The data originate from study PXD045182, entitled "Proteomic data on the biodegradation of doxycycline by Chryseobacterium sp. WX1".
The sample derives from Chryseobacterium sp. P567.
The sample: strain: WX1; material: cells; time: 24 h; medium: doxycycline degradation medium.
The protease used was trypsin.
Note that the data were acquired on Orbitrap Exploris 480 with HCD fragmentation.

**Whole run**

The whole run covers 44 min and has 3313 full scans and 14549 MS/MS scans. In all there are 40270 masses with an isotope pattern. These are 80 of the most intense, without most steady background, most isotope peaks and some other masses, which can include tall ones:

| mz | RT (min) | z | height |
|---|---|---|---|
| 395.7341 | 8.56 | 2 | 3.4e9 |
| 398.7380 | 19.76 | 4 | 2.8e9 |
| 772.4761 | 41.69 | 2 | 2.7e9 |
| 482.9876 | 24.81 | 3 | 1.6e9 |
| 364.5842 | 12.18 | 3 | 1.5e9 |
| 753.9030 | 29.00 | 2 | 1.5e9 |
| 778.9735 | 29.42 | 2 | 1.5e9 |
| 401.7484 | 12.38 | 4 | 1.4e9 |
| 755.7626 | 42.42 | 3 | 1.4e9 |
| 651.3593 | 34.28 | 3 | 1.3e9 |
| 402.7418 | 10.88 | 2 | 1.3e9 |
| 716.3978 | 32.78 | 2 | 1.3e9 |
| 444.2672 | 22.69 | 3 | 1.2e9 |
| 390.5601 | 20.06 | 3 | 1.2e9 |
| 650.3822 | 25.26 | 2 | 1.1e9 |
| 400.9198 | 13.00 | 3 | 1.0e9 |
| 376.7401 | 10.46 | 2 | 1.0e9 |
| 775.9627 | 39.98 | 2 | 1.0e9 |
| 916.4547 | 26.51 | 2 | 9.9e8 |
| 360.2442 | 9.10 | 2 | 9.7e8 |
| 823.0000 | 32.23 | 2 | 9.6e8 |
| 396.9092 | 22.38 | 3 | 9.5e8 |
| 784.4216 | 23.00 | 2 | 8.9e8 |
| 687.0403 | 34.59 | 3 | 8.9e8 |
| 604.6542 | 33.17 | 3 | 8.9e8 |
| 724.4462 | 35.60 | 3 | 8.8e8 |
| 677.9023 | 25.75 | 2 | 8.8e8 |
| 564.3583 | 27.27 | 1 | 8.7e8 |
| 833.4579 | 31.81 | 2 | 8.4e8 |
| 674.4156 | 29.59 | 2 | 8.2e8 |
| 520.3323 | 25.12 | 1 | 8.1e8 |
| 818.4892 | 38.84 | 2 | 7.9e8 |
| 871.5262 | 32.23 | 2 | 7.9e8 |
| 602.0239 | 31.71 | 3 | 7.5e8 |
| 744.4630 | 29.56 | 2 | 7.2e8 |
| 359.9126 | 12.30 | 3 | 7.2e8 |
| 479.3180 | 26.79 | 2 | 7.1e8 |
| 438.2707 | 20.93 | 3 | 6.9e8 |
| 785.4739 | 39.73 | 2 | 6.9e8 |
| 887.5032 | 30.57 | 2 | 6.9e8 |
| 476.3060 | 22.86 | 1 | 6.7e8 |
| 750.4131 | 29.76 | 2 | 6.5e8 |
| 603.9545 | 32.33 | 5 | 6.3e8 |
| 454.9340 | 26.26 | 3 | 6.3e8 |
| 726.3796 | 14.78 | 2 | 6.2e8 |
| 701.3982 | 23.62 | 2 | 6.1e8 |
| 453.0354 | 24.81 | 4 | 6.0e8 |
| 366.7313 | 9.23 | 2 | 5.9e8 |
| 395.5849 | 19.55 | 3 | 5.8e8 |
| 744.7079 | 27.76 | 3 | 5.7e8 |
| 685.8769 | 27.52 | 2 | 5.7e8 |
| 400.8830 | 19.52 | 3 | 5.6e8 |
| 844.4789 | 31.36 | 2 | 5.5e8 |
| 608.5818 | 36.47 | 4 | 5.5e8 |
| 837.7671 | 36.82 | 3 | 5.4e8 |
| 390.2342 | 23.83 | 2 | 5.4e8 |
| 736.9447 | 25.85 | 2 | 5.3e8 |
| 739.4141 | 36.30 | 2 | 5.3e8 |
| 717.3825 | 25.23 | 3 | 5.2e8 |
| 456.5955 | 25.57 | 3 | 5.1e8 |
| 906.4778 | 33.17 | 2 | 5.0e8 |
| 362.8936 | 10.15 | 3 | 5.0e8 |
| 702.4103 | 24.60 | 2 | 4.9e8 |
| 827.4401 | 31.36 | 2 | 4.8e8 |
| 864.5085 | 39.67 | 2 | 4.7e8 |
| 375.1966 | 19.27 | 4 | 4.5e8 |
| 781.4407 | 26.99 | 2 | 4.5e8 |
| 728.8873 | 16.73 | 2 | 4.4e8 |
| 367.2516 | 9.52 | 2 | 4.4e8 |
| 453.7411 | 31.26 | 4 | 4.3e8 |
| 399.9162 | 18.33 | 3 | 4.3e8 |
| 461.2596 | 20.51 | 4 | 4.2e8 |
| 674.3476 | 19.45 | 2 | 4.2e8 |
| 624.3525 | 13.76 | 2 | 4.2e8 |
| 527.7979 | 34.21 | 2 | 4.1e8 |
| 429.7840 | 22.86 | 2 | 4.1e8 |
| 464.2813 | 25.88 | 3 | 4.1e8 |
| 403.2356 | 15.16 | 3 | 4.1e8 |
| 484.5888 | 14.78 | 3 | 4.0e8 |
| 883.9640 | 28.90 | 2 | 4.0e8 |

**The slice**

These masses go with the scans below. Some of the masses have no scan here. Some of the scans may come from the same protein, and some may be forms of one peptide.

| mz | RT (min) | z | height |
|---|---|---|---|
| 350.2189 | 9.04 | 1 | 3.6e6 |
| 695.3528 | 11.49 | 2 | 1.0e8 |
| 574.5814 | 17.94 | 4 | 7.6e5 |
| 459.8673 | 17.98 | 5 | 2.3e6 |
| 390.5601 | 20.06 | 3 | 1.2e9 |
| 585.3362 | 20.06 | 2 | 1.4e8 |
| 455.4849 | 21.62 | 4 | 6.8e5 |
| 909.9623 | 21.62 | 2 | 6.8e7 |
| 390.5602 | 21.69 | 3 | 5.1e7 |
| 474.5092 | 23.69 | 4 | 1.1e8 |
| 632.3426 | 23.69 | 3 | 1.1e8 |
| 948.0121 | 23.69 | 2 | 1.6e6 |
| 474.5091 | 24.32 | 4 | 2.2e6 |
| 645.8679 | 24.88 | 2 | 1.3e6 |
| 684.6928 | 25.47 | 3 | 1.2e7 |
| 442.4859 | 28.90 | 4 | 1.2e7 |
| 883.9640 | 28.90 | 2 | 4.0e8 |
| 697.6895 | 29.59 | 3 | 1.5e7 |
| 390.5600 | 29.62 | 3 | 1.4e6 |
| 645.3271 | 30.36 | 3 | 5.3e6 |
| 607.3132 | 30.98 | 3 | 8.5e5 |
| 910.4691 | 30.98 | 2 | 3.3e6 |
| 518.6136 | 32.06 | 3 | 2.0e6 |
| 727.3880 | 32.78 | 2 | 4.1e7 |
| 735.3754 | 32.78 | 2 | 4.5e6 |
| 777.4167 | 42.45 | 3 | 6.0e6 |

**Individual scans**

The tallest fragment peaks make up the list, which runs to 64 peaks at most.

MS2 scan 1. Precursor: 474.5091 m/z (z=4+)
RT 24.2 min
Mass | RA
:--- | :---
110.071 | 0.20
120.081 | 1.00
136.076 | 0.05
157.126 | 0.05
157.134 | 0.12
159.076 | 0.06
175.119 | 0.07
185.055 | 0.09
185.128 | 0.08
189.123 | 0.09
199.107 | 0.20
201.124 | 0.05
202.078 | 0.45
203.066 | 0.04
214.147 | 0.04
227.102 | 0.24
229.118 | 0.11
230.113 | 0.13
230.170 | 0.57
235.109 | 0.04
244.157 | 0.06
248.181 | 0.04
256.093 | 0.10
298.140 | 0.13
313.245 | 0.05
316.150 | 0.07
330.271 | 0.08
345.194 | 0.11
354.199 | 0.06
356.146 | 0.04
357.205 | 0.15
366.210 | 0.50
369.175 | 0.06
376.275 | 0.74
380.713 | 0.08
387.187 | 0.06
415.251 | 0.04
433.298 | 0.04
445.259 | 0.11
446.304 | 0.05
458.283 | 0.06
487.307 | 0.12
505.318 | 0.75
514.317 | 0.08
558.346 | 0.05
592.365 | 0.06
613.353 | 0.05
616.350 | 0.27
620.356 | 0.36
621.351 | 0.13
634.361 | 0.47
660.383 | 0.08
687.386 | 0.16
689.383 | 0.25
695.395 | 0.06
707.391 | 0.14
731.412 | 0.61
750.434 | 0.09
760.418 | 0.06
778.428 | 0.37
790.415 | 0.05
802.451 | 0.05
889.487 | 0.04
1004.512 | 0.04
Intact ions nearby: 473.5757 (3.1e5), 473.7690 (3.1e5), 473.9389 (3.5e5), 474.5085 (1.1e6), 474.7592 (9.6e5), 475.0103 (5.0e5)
Likeliest peptide: K[+229.1629]DFSAIDSAPEEK[+229.1629] - 0.80; else [+229.1629]-KDFSAIDSAPEEK[+229.1629] - 0.20
Protein: a variant or close relative of Elongation factor Tu (tuf, A0A0N0ZV85, Chryseobacterium indologenes)
What each peak is for the leading candidate:
imm(F) 120.08
internal-AI-CO 157.13
internal-SA 159.08
internal-DS-H2O 185.06
internal-AI 185.13
internal-PE-CO 199.11
internal-ID-CO 201.12
internal-DS 203.07
internal-PE 227.10
internal-ID 229.12
whole tag 230.17
internal-FS 235.11
y2-H2O 2+ 244.16
internal-APE 298.14
internal-IDS 316.15
a1 330.27
b4-H2O 2+ 345.19
b4 2+ 354.20
internal-PEE 356.15
y4-H2O 2+ 357.21
y4 2+ 366.21
y1 376.28
b5-H2O 2+ 380.71
internal-SAID 387.19
y2-H2O 487.31
y2 505.32
a3 592.37
y3-H2O 616.35
b3 620.36
y3 634.36
b4-H2O 689.38
b4 707.39
y4 731.41
a5 750.43
b5-H2O 760.42
b5 778.43
y5 802.45
y6 889.49
y7 1004.51

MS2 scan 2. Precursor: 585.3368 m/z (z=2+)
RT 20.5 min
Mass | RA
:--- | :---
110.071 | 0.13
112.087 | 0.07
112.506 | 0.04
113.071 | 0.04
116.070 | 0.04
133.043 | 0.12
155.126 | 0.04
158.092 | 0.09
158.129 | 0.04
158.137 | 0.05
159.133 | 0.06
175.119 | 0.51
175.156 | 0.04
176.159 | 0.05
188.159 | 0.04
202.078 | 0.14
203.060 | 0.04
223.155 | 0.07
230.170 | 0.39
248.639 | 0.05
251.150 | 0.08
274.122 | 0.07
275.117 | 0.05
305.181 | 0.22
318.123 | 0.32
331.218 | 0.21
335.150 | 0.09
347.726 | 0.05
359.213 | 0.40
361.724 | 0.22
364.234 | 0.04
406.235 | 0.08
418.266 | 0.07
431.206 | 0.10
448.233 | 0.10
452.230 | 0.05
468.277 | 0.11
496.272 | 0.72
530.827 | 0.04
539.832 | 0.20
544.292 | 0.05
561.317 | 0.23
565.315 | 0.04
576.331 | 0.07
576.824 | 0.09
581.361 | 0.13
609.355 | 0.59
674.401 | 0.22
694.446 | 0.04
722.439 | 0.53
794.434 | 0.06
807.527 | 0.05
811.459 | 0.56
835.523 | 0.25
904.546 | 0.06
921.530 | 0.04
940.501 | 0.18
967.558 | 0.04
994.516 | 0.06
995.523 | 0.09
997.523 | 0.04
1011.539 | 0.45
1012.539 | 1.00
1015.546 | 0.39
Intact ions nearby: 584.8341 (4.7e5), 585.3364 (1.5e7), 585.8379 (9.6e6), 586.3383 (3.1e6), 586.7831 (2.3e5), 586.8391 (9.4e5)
Likeliest peptide: [+229.1629]-EHILLC[+57.0215]R - 0.99
Protein: Elongation factor Tu (tuf, A0A0N0ZV85, Chryseobacterium indologenes)
What each peak is:
imm(H) 110.07
imm(R-NH3) 112.09
imm(C(cam)) 133.04
y1-NH3 158.09
y1 175.12
internal-HI-CO 223.16
whole tag 230.17
internal-HI 251.15
internal-LC[+57.0215] 274.12
y2-NH3 318.12
a1 331.22
y2 335.15
b1 359.21
b4 2+ 361.72
internal-HIL 364.23
y6 2+ 406.24
b5 2+ 418.27
y3-NH3 431.21
y3 448.23
a2 468.28
b2 496.27
y4-NH3 544.29
y4 561.32
prec-H2O 2+ 576.33
prec-NH3 2+ 576.82
a3 581.36
b3 609.36
y5 674.40
a4 694.45
b4 722.44
y6-NH3 794.43
a5 807.53
y6 811.46
b5 835.52

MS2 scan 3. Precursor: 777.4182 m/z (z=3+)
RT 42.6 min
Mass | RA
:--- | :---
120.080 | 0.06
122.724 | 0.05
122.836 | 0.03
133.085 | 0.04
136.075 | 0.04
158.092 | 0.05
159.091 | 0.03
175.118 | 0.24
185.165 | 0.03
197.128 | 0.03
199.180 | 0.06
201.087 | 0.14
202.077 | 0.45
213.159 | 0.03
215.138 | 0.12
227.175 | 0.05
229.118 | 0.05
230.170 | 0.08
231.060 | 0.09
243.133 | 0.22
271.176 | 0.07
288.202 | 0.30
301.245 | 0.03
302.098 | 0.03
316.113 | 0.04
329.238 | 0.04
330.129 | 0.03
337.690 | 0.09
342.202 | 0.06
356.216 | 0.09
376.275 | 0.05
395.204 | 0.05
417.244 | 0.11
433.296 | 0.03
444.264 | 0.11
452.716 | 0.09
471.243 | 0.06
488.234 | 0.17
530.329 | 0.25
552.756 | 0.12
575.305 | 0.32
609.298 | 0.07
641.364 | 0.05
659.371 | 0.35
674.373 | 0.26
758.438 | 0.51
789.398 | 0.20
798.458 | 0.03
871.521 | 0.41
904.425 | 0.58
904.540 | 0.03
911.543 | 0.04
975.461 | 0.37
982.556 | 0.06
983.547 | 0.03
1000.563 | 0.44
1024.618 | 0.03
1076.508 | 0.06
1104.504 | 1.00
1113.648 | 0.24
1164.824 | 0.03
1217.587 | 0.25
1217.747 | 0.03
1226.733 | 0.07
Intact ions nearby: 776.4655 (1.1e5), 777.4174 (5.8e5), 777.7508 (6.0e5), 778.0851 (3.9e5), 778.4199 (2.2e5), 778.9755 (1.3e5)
Likeliest peptide: [+229.1629]-VDMVDDAELLELVELELR - 0.99
Protein: Elongation factor Tu (tuf, A0A0N0ZV85, Chryseobacterium indologenes)
What each peak is:
y1-NH3 158.09
y1 175.12
internal-LV-CO 185.17
internal-LL-CO 199.18
internal-AE 201.09
internal-LV 213.16
internal-EL-CO 215.14
internal-LL 227.18
internal-VE 229.12
whole tag 230.17
internal-DD 231.06
internal-EL 243.13
y2-NH3 271.18
y2 288.20
a1 301.25
internal-DDA 302.10
internal-DAE 316.11
b1 329.24
internal-VDD 330.13
internal-ELV 342.20
internal-ELL 356.22
y3 417.24
b2 444.26
internal-ELVE 471.24
y4 530.33
b3 575.31
y5-H2O 641.36
y5 659.37
b4 674.37
y6 758.44
b5 789.40
y7 871.52
b6 904.43
b7 975.46
y8-H2O 982.56
y8 1000.56
a8 1076.51
b8 1104.50
y9 1113.65
b9 1217.59
y10 1226.73

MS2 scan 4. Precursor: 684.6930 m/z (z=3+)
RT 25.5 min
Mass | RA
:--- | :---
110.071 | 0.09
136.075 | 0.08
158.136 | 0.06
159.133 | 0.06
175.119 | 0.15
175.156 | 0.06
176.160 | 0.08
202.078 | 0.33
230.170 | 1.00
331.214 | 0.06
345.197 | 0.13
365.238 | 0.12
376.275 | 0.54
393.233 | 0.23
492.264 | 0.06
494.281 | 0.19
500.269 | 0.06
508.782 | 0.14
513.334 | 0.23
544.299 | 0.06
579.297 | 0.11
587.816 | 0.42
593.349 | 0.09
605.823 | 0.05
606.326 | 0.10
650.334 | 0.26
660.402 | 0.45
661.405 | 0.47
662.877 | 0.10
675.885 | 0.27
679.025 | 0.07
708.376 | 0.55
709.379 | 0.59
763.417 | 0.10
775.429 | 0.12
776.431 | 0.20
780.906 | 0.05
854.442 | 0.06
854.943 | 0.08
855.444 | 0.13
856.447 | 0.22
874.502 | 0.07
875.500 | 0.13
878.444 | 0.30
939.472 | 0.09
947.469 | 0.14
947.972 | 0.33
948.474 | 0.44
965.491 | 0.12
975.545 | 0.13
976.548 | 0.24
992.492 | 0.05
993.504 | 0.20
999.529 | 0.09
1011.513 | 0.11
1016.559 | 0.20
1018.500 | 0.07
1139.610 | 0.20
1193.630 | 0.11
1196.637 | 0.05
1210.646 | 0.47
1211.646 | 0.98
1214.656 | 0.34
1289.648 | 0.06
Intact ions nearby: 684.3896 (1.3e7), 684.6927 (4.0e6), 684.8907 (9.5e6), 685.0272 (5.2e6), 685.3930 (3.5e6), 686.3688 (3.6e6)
Likeliest peptide: [+229.1629]-DFSAIDSAPEEK[+229.1629]ER - 0.99
Protein: a variant or close relative of Elongation factor Tu (tuf, A0A0N0ZV85, Chryseobacterium indologenes)
What each peak is:
y1 175.12
whole tag 230.17
y3 2+ 331.21
b1 345.20
b2 492.26
y6-NH3 2+ 500.27
y6 2+ 508.78
y7 2+ 544.30
b3 579.30
y8 2+ 587.82
b4 650.33
b5 763.42
y12 2+ 780.91
y13 2+ 854.44
y13 2+ isotope 854.94
y13 2+ 2nd isotope 855.44
b6 878.44
b13 2+ 939.47
b7-H2O 947.47
y6-NH3 999.53
y6 1016.56
b8-H2O 1018.50
y9 1289.65

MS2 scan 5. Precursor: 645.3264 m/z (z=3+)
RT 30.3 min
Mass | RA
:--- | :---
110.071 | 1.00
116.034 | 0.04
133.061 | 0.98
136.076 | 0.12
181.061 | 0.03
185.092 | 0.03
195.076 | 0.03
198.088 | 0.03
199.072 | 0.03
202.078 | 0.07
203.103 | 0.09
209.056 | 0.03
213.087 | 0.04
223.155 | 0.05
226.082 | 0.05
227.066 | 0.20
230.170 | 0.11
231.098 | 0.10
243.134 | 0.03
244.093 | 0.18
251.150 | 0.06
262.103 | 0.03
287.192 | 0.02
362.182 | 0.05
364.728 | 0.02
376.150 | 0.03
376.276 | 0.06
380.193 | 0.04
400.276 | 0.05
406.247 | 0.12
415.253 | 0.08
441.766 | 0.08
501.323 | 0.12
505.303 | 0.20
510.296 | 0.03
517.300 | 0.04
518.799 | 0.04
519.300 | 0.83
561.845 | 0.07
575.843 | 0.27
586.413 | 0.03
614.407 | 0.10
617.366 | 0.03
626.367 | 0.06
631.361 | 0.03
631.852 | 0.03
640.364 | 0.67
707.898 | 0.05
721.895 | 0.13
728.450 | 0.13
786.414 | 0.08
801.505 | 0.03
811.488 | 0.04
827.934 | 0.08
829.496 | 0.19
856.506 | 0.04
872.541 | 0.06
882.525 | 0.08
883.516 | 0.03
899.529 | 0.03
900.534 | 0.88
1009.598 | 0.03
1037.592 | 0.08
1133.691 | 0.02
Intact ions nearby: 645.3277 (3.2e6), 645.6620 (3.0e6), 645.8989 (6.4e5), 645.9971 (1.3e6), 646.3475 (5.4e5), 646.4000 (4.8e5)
Likeliest peptide: [+229.1629]-GITINTAHIEYETEN - 0.99
Protein: Elongation factor Tu (tuf, A0A0N0ZV85, Chryseobacterium indologenes)
What each peak is:
imm(H) 110.07
y1-NH3 116.03
y1 133.06
imm(Y) 136.08
internal-ET-CO 203.10
internal-ET-H2O 213.09
internal-HI-CO 223.16
whole tag 230.17
internal-ET 231.10
internal-IE 243.13
y2-H2O 244.09
internal-HI 251.15
y2 262.10
b1 287.19
internal-HIE-H2O 362.18
internal-HIE 380.19
b2 400.28
b3 501.32
b8-H2O 2+ 510.30
b8 2+ 519.30
b9 2+ 575.84
a4 586.41
b4 614.41
b10-H2O 2+ 631.36
b10-NH3 2+ 631.85
b10 2+ 640.36
b11 2+ 721.90
b5 728.45
b12 2+ 786.41
a6 801.51
b6-H2O 811.49
b13-H2O 2+ 827.93
b6 829.50
a7 872.54
b7-H2O 882.53
b7-NH3 883.52
b7 900.53
a8 1009.60
b8 1037.59

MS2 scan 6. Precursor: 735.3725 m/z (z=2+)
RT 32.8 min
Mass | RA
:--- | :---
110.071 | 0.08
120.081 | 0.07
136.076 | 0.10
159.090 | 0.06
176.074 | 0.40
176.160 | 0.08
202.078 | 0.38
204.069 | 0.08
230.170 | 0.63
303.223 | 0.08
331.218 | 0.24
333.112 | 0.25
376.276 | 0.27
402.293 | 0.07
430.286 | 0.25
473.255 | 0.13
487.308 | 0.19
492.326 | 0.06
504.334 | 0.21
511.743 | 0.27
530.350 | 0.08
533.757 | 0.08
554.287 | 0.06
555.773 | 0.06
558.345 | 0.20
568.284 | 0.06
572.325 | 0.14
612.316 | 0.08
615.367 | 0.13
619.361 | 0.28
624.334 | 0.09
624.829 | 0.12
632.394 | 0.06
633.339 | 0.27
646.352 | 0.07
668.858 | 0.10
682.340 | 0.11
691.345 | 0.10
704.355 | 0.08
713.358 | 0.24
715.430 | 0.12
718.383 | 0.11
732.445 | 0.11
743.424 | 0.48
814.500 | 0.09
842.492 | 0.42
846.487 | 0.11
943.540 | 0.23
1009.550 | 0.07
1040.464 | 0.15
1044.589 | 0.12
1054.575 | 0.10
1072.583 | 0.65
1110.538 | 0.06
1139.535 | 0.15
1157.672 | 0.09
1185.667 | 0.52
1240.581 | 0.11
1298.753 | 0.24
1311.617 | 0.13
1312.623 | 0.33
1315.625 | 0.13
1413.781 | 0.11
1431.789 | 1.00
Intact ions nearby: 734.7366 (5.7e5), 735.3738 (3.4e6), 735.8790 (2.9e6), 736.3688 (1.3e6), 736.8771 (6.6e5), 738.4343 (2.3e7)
Likeliest peptide: [+229.1629]-TVGAGQVTEIID + a calcium ion in place of two protons (+37.947 Da) (site open) - 0.90
Protein: a variant or close relative of Elongation factor Tu (tuf, A0A0N0ZV85, Chryseobacterium indologenes)
What each peak is:
whole tag 230.17
a1 303.22
b1 331.22
a2 402.29
b2 430.29
b3 487.31
a4 530.35
b4 558.35
b5 615.37
a6 715.43
b6 743.42
a7 814.50
b7 842.49
b8 943.54
y10 1040.46
a9 1044.59
b9-H2O 1054.58
b9 1072.58
y11 1139.54
a10 1157.67
b10 1185.67
b11 1298.75

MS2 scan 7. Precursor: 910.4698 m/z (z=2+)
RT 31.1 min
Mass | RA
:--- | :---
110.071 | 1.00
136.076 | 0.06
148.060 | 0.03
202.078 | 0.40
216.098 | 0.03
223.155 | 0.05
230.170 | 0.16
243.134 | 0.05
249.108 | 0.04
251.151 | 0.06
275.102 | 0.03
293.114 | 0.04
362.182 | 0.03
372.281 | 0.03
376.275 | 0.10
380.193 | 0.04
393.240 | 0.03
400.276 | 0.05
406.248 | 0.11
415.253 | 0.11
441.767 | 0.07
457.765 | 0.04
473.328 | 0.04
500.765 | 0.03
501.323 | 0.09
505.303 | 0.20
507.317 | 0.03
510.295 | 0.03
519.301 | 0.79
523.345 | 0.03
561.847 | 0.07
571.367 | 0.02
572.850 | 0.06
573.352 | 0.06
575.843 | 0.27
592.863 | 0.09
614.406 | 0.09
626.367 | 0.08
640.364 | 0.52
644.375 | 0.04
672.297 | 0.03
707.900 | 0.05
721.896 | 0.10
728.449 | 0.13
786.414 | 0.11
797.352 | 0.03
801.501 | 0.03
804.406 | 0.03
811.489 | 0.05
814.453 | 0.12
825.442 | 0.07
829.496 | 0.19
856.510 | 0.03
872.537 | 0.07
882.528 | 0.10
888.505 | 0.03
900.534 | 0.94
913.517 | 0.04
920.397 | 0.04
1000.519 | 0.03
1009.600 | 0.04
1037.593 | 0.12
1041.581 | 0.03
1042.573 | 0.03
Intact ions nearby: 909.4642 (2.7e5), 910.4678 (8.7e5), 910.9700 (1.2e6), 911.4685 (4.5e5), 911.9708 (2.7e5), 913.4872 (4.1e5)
Against scan 5, the neutral mass is about 114.03 Da lighter. The peaks in common include scan 5's b6, b7, b8, b8 2+, b9 2+, b10 2+, b11 2+ and b12 2+.
Likeliest peptide: [+229.1629]-GITINTAHIEYETE - 0.99
Protein: Elongation factor Tu (tuf, A0A0N0ZV85, Chryseobacterium indologenes)
What each peak is:
imm(H) 110.07
imm(Y) 136.08
y1 148.06
internal-NT 216.10
internal-HI-CO 223.16
whole tag 230.17
internal-IE 243.13
y2 249.11
internal-HI 251.15
internal-EY-H2O 275.10
internal-EY 293.11
internal-HIE-H2O 362.18
a2 372.28
internal-HIE 380.19
b2 400.28
a3 473.33
b3 501.32
b8-H2O 2+ 510.30
b8 2+ 519.30
b9 2+ 575.84
b4 614.41
b10 2+ 640.36
b11 2+ 721.90
b5 728.45
b12 2+ 786.41
a6 801.50
b6-H2O 811.49
b6 829.50
a7 872.54
b7-H2O 882.53
b7 900.53
y7 920.40
a8 1009.60
b8 1037.59

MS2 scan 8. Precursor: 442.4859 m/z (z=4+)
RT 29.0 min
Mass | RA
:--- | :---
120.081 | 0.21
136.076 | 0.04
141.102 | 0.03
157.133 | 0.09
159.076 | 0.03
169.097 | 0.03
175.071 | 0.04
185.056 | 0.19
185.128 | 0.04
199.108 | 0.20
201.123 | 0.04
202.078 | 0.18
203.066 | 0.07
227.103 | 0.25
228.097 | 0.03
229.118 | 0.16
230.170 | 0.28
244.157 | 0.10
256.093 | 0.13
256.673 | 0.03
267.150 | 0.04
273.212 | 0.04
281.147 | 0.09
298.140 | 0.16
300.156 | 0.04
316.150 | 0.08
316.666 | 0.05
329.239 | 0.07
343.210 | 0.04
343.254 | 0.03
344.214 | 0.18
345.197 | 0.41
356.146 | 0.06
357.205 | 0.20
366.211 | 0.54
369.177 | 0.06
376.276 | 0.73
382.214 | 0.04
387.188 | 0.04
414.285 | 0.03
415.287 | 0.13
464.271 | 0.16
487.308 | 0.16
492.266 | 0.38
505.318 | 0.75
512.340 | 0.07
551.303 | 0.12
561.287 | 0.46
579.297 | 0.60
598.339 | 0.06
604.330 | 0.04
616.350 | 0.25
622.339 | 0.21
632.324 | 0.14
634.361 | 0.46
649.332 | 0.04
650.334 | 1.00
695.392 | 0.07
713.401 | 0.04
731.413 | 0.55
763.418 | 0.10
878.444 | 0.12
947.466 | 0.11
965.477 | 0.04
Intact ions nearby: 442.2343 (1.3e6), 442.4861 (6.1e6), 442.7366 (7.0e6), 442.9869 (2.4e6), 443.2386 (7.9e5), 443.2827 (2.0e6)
Compared with scan 4, this peptide measures about 285.14 Da lighter. Recurring here: scan 4's b1, b2, b3, b4, b5 and b6. Shifted by that mass, divided by the ion's charge: that scan's y6 to 731.41 (y4 here), y6 2+ to 366.21 (y4 2+ here).
Likeliest peptide: [+229.1629]-DFSAIDSAPEEK[+229.1629] - 0.99
Protein: a variant or close relative of Elongation factor Tu (tuf, A0A0N0ZV85, Chryseobacterium indologenes)
What each peak is:
imm(F) 120.08
internal-AP-CO 141.10
internal-AI-CO 157.13
internal-SA 159.08
internal-AP 169.10
internal-DS-CO 175.07
internal-DS-H2O 185.06
internal-AI 185.13
internal-PE-CO 199.11
internal-ID-CO 201.12
internal-DS 203.07
internal-PE 227.10
internal-ID 229.12
whole tag 230.17
y2-H2O 2+ 244.16
internal-APE 298.14
internal-AID 300.16
internal-IDS 316.15
b1 345.20
internal-PEE 356.15
y4-H2O 2+ 357.21
y4 2+ 366.21
y1 376.28
internal-SAID 387.19
a2 464.27
y2-H2O 487.31
b2 492.27
y2 505.32
a3 551.30
b3-H2O 561.29
b3 579.30
y3-H2O 616.35
a4 622.34
b4-H2O 632.32
y3 634.36
b4 650.33
y4-H2O 713.40
y4 731.41
b5 763.42
b6 878.44
b7-H2O 947.47
b7 965.48

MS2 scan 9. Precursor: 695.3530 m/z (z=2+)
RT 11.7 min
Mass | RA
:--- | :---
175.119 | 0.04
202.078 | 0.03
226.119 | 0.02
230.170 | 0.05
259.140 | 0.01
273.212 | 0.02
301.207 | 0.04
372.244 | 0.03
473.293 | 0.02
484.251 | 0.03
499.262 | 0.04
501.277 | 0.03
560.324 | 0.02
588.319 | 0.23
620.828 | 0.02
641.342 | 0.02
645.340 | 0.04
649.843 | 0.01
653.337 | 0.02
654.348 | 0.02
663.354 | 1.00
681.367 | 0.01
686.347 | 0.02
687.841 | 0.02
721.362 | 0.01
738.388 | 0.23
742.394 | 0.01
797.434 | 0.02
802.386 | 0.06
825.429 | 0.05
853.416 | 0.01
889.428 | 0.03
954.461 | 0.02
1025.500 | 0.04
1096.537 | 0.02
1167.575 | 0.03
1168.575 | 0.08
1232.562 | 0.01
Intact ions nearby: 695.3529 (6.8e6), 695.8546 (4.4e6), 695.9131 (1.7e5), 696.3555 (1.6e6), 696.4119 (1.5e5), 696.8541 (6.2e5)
Likeliest peptide: [+229.1629]-AATDGPM[+15.9949]PQTR - 0.99
Protein: Elongation factor Tu (tuf, A0A0N0ZV85, Chryseobacterium indologenes)
What each peak is:
y1 175.12
whole tag 230.17
y2-NH3 259.14
a1 273.21
b1 301.21
b2 372.24
b3 473.29
y4-NH3 484.25
y4 501.28
a4 560.32
b4 588.32
b5 645.34
prec-CH4SO 2+ 663.35
y6-CH4SO 681.37
prec-H2O 2+ 686.35
y7-CH4SO 738.39
b6 742.39
y7 802.39
b7-CH4SO 825.43
y8-CH4SO 853.42
b7 889.43
y9-CH4SO 954.46
y10-CH4SO 1025.50
b9-H2O 1096.54

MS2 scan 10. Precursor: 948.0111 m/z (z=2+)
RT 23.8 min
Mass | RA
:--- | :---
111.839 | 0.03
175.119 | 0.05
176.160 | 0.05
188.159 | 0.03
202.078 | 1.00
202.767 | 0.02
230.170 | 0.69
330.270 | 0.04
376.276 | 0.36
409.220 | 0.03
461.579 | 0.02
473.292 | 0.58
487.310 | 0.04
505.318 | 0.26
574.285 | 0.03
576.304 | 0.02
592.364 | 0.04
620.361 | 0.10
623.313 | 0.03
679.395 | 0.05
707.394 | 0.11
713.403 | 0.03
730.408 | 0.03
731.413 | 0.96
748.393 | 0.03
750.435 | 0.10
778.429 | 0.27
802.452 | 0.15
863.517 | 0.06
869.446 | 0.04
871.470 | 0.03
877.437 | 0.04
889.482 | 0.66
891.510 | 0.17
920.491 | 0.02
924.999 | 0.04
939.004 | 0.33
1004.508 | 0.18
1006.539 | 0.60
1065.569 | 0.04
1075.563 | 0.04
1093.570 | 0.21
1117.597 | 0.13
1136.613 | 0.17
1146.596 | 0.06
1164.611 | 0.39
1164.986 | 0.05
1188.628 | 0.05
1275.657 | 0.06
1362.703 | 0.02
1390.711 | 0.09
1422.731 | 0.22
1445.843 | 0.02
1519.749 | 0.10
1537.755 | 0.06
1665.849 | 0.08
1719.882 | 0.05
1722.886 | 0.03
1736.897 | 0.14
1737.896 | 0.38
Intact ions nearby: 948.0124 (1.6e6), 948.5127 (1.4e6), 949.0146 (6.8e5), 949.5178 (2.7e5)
Against scan 8, the neutral mass is about 128.09 Da heavier. Shared peaks include scan 8's y1, y2 and y4. Moved by the same mass: scan 8's b1 to 473.29 (b2 here), b2 to 620.36 (b3 here), b3 to 707.39 (b4 here), b4 to 778.43 (b5 here), b5 to 891.51 (b6 here).
Likeliest peptide: K[+229.1629]DFSAIDSAPEEK[+229.1629] - 0.95
Protein: a variant or close relative of Elongation factor Tu (tuf, A0A0N0ZV85, Chryseobacterium indologenes)
What each peak is:
whole tag 230.17
a1 330.27
y1 376.28
b2 473.29
y2-H2O 487.31
y2 505.32
a3 592.36
b3 620.36
a4 679.40
b4 707.39
y4-H2O 713.40
y4 731.41
a5 750.44
b5 778.43
y5 802.45
a6 863.52
y6-H2O 871.47
y6 889.48
b6 891.51
prec-H2O 2+ 939.00
y7 1004.51
b7 1006.54
b8-H2O 1075.56
b8 1093.57
y8 1117.60
a9 1136.61
b9-H2O 1146.60
b9 1164.61
y9 1188.63
y10 1275.66
a11 1362.70
b11 1390.71
y11 1422.73
b12 1519.75
y12 1537.76

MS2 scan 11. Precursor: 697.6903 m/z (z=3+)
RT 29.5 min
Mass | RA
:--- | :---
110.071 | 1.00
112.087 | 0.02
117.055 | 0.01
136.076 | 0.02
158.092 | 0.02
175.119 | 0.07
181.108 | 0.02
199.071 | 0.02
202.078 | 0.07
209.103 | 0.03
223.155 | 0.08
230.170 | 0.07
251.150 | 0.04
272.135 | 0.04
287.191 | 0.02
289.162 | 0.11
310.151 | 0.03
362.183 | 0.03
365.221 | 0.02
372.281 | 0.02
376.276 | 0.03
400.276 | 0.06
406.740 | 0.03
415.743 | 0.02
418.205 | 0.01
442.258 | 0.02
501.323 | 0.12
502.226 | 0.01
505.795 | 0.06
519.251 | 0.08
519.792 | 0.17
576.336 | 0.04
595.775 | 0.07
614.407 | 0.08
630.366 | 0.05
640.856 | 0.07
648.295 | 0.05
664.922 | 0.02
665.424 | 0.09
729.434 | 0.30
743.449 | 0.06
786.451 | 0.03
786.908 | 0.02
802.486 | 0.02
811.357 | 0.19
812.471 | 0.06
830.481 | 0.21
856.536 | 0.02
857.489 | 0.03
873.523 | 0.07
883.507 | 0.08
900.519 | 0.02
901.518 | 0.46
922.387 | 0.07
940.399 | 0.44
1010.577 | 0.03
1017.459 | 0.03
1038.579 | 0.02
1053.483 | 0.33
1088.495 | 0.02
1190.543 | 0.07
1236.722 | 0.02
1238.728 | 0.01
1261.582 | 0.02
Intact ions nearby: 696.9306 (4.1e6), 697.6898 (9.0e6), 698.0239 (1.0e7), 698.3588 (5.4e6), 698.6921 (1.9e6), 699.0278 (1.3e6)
Relative to scan 5, the neutral mass is about 157.09 Da heavier. Recurring here: scan 5's b1, b2, b3 and b4.
Likeliest peptide: [+229.1629]-GITIN[+0.9840]TAHIEYETENR - 0.99
Protein: Elongation factor Tu (tuf, A0A0N0ZV85, Chryseobacterium indologenes)
What each peak is:
imm(H) 110.07
imm(R-NH3) 112.09
imm(Y) 136.08
y1-NH3 158.09
y1 175.12
internal-AH-CO 181.11
internal-AH 209.10
internal-HI-CO 223.16
whole tag 230.17
internal-HI 251.15
y2-NH3 272.14
b1 287.19
y2 289.16
internal-TAH 310.15
a2 372.28
b2 400.28
y3 418.21
b3 501.32
y4-NH3 502.23
y4 519.25
b8 2+ 519.79
b9 2+ 576.34
y9 2+ 595.78
b4 614.41
b10 2+ 640.86
y5 648.30
b5 729.43
b12 2+ 786.91
a6 802.49
y6 811.36
b6-H2O 812.47
b6 830.48
a7 873.52
b7-H2O 883.51
b7 901.52
y7-H2O 922.39
y7 940.40
a8 1010.58
b8 1038.58
y8 1053.48
y9 1190.54
y10 1261.58

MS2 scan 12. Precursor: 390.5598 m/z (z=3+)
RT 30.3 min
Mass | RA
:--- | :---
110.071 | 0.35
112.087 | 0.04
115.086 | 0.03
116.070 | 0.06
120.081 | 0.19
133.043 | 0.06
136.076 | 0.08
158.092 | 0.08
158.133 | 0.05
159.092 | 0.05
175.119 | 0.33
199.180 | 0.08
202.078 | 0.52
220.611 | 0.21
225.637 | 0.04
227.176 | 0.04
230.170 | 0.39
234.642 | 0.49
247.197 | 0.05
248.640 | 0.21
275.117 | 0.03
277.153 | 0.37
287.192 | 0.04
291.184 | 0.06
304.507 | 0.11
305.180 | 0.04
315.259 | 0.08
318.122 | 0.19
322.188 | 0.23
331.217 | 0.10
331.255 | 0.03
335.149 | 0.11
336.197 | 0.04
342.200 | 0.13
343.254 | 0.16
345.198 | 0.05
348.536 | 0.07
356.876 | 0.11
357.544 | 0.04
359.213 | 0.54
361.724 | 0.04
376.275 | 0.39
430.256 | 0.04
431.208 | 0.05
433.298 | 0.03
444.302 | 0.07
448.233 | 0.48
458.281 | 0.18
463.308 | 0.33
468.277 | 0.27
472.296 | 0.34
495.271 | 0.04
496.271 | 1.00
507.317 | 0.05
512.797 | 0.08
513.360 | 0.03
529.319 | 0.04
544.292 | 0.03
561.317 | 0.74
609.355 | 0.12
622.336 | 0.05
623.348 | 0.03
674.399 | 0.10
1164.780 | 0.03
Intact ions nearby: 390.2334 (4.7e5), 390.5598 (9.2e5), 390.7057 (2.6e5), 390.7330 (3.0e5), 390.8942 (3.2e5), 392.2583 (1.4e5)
Same neutral mass as scan 2, at another charge, but 10 min later. Shared peaks include that scan's b2, b3, b4 2+, y1, y2, y3, y4 and y5.
Likeliest peptide: [+229.1629]-EHILLC[+57.0215]R - 0.99
Protein: Elongation factor Tu (tuf, A0A0N0ZV85, Chryseobacterium indologenes)
What each peak is:
imm(H) 110.07
imm(R-NH3) 112.09
imm(C(cam)) 133.04
y1-NH3 158.09
y1 175.12
internal-IL-CO 199.18
internal-IL 227.18
whole tag 230.17
b2 2+ 248.64
b3 2+ 305.18
y2-NH3 318.12
a1 331.22
y2 335.15
b1 359.21
b4 2+ 361.72
y3-NH3 431.21
y3 448.23
a2 468.28
b2 496.27
y4-NH3 544.29
y4 561.32
b3 609.36
y5 674.40

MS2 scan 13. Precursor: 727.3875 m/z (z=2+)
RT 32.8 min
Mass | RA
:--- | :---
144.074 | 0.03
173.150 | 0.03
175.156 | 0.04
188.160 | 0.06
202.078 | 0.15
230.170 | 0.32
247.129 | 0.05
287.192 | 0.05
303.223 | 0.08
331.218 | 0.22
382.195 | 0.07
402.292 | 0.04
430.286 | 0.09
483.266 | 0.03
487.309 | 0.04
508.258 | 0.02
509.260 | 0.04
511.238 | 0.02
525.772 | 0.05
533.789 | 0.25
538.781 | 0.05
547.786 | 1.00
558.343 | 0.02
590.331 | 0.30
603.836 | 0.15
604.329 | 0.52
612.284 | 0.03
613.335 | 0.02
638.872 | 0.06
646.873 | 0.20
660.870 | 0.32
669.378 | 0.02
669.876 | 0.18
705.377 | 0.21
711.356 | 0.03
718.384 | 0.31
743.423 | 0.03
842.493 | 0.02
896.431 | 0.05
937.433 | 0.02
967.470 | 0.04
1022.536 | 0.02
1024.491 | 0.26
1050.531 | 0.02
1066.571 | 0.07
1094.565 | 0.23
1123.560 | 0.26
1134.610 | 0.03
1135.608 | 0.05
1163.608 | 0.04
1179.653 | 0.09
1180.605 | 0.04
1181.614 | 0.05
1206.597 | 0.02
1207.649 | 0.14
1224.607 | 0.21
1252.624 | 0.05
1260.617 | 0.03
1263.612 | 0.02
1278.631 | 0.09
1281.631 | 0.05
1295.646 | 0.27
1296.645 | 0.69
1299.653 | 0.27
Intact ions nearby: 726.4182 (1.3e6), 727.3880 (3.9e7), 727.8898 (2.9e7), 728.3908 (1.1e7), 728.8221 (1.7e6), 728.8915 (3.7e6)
Against scan 6, this peptide measures about 15.97 Da lighter. Shared peaks include that scan's b1, b2, b3, b4, b6 and b7. Moved by the same mass: scan 6's y10 to 1024.49, y11 to 1123.56.
Likeliest peptide: [+229.1629]-TVGAGQVTEIID and a sodium ion in place of a proton (+21.982 Da), position not fixed by the fragments - 0.90
Protein: a variant or close relative of Elongation factor Tu (tuf, A0A0N0ZV85, Chryseobacterium indologenes)
What each peak is:
whole tag 230.17
y2 247.13
a1 303.22
b1 331.22
a2 402.29
b2 430.29
b3 487.31
y4 511.24
b4 558.34
y5 612.28
y6 711.36
prec-H2O 2+ 718.38
b6 743.42
b7 842.49
y8 896.43
y9 967.47
y10 1024.49
a9 1066.57
b9 1094.57
y11 1123.56
a10 1179.65
b10 1207.65

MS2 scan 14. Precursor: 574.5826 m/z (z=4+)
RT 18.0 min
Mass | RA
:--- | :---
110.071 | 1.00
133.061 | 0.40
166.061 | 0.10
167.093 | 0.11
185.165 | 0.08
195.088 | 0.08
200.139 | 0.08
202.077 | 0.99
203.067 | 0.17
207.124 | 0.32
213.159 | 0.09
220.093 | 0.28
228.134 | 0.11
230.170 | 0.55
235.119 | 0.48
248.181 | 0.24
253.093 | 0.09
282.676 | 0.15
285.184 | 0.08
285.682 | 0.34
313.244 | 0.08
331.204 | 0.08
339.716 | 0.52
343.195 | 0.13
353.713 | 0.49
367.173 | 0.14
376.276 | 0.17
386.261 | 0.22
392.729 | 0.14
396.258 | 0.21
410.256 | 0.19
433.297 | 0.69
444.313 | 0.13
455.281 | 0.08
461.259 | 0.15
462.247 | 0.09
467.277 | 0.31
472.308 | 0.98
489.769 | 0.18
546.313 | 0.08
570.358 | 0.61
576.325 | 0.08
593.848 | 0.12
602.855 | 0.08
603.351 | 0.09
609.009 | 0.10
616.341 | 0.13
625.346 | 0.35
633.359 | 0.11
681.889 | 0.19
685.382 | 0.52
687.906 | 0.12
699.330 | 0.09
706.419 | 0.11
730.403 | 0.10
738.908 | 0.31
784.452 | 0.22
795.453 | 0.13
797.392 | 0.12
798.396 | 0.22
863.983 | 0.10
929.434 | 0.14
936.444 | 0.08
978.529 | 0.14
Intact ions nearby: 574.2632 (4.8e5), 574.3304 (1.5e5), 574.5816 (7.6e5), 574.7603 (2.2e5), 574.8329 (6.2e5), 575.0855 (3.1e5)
Likeliest peptide: NK[+229.1629]PHLNIGTIGHVDHGK[+229.1629] - 0.99
Protein: Elongation factor Tu (tuf, A0A0N0ZV85, Chryseobacterium indologenes)
What each peak is:
imm(H) 110.07
internal-GH-CO 167.09
internal-GH 195.09
internal-LN-CO 200.14
internal-PH-CO 207.12
internal-LN 228.13
whole tag 230.17
internal-PH 235.12
internal-DH 253.09
b3 2+ 285.18
y3 2+ 285.68
y4 2+ 343.20
b4 2+ 353.71
y1 376.28
y5 2+ 392.73
b5 2+ 410.26
y2 433.30
a2 444.31
b2-NH3 455.28
y6 2+ 461.26
internal-PHLN 462.25
b6 2+ 467.28
b2 472.31
y7 2+ 489.77
y8 2+ 546.31
y3 570.36
y14 3+ 576.33
b9-H2O 2+ 593.85
b9 2+ 602.86
b9 2+ isotope 603.35
y10-H2O 2+ 616.34
y10 2+ 625.35
y11 2+ 681.89
y4 685.38
b11 2+ 687.91
b4 706.42
y12-NH3 2+ 730.40
y12 2+ 738.91
y5 784.45
y13 2+ 795.45
y14 2+ 863.98
y7 978.53

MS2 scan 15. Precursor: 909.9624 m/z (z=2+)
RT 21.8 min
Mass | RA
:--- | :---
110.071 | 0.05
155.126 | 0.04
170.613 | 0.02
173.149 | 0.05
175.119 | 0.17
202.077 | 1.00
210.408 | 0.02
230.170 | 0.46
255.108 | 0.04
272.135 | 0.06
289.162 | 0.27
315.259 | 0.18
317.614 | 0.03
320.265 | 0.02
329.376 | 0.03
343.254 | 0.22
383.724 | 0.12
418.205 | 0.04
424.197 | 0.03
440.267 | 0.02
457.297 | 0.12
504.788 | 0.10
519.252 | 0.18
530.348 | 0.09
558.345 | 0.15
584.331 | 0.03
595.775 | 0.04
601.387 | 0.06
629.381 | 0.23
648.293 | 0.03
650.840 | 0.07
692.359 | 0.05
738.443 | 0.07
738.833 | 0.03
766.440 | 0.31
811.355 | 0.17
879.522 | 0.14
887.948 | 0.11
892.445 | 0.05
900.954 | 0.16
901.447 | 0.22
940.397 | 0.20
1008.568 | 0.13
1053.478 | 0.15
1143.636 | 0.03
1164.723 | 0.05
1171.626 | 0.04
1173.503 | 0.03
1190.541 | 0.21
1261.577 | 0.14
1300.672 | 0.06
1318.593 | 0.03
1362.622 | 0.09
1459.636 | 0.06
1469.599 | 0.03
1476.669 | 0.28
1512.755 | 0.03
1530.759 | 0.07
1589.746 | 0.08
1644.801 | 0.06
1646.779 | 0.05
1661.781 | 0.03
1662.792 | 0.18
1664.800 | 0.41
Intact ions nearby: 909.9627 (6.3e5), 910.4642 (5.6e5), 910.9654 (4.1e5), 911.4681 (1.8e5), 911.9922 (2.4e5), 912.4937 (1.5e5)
Relative to scan 11, this peptide measures about 272.14 Da lighter. The peaks in common include that scan's y4, y5, y6, y7, y8, y9, y9 2+ and y10. Moved by the same mass, divided by the ion's charge: scan 11's b5 to 457.30 (b2 here), b6 to 558.35 (b3 here), b7 to 629.38 (b4 here), b8 to 766.44 (b5 here), b9 2+ to 440.27 (b6 2+ here).
Likeliest peptide: [+229.1629]-INTAHIEYETENR - 0.99
Protein: Elongation factor Tu (tuf, A0A0N0ZV85, Chryseobacterium indologenes)
What each peak is:
imm(H) 110.07
y1 175.12
whole tag 230.17
y2-NH3 272.14
y2 289.16
a1 315.26
b1 343.25
y3 418.21
b6 2+ 440.27
b2 457.30
b7 2+ 504.79
y4 519.25
a3 530.35
b3 558.35
y9 2+ 595.78
a4 601.39
b4 629.38
y5 648.29
b9 2+ 650.84
b10-H2O 2+ 692.36
a5 738.44
y12 2+ 738.83
b5 766.44
y6 811.36
b6 879.52
prec-H2O 2+ 900.95
prec-NH3 2+ 901.45
y7 940.40
b7 1008.57
y8 1053.48
a8 1143.64
b8 1171.63
y9-NH3 1173.50
y9 1190.54
y10 1261.58
b9 1300.67
y11 1362.62
y12-NH3 1459.64
y12 1476.67
b11-H2O 1512.76
b11 1530.76
b12 1644.80

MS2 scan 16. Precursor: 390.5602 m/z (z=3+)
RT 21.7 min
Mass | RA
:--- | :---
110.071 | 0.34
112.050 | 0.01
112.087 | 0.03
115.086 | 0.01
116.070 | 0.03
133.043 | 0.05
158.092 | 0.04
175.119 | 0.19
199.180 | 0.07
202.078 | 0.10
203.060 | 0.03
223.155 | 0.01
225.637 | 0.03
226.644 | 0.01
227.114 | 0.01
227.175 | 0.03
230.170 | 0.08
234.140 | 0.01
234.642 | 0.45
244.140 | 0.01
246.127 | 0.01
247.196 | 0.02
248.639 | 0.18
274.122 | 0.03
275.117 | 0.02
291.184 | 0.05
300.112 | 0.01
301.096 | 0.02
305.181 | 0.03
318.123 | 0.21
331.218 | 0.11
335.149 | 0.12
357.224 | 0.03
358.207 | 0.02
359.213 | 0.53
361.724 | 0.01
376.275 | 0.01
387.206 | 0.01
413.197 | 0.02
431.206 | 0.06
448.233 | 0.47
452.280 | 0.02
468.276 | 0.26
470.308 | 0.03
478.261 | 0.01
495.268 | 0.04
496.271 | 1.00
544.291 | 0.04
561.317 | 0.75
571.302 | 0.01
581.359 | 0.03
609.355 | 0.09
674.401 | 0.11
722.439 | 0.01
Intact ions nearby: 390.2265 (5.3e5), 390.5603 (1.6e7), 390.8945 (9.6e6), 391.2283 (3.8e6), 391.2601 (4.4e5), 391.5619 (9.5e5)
The same neutral mass as scan 2, in a different charge state. Shared peaks include that scan's b3, b4, b4 2+, y1, y2, y3, y4 and y5.
Likeliest peptide: [+229.1629]-EHILLC[+57.0215]R - 0.99
Protein: Elongation factor Tu (tuf, A0A0N0ZV85, Chryseobacterium indologenes)
What each peak is:
imm(H) 110.07
imm(R-NH3) 112.09
imm(C(cam)) 133.04
y1-NH3 158.09
y1 175.12
internal-IL-CO 199.18
internal-IL 227.18
whole tag 230.17
internal-LC[+57.0215]-CO 246.13
b2 2+ 248.64
internal-LC[+57.0215] 274.12
b3 2+ 305.18
y2-NH3 318.12
a1 331.22
y2 335.15
b1 359.21
b4 2+ 361.72
internal-LLC[+57.0215] 387.21
y3-NH3 431.21
y3 448.23
a2 468.28
b2-H2O 478.26
b2 496.27
y4-NH3 544.29
y4 561.32
a3 581.36
b3 609.36
y5 674.40
b4 722.44

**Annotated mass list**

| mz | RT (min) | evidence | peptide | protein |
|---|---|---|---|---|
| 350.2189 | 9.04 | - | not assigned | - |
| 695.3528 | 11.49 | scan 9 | [+229.1629]-AATDGPM[+15.9949]PQTR | tuf |
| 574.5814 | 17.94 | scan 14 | NK[+229.1629]PHLNIGTIGHVDHGK[+229.1629] | tuf |
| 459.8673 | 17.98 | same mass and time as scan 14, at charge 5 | NK[+229.1629]PHLNIGTIGHVDHGK[+229.1629] | tuf |
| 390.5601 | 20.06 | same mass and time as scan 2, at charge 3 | [+229.1629]-EHILLC[+57.0215]R | tuf |
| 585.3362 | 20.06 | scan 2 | [+229.1629]-EHILLC[+57.0215]R | tuf |
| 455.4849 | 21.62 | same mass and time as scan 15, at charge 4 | [+229.1629]-INTAHIEYETENR | tuf |
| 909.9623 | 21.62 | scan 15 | [+229.1629]-INTAHIEYETENR | tuf |
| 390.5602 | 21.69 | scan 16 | [+229.1629]-EHILLC[+57.0215]R | tuf |
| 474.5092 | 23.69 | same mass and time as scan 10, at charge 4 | K[+229.1629]DFSAIDSAPEEK[+229.1629] | a variant or close relative of tuf |
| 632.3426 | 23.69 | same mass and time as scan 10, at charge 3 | K[+229.1629]DFSAIDSAPEEK[+229.1629] | a variant or close relative of tuf |
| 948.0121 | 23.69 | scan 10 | K[+229.1629]DFSAIDSAPEEK[+229.1629] | a variant or close relative of tuf |
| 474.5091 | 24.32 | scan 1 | K[+229.1629]DFSAIDSAPEEK[+229.1629] (site uncertain) | a variant or close relative of tuf |
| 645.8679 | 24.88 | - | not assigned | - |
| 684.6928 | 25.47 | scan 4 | [+229.1629]-DFSAIDSAPEEK[+229.1629]ER | a variant or close relative of tuf |
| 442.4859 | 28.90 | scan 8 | [+229.1629]-DFSAIDSAPEEK[+229.1629] | a variant or close relative of tuf |
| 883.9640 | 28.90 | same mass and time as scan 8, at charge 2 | [+229.1629]-DFSAIDSAPEEK[+229.1629] | a variant or close relative of tuf |
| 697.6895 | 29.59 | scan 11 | [+229.1629]-GITIN[+0.9840]TAHIEYETENR | tuf |
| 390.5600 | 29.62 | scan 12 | [+229.1629]-EHILLC[+57.0215]R | tuf |
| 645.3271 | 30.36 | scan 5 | [+229.1629]-GITINTAHIEYETEN | tuf |
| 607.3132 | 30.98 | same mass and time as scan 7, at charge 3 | [+229.1629]-GITINTAHIEYETE | tuf |
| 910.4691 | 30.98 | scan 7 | [+229.1629]-GITINTAHIEYETE | tuf |
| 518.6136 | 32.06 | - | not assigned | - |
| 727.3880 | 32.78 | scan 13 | [+229.1629]-TVGAGQVTEIID plus a sodium ion in place of a proton (+21.982 Da), site not determined | a variant or close relative of tuf |
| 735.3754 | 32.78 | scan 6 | [+229.1629]-TVGAGQVTEIID plus a calcium ion in place of two protons (+37.947 Da), site not determined | a variant or close relative of tuf |
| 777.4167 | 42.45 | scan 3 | [+229.1629]-VDMVDDAELLELVELELR | tuf |

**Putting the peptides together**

- Scans 1, 2, 3, 4, 5, 6, 7, 8, 9, 10, 11, 12, 13, 14, 15 and 16: 12 peptides of Elongation factor Tu (tuf, A0A0N0ZV85, Chryseobacterium indologenes) or of its close relatives.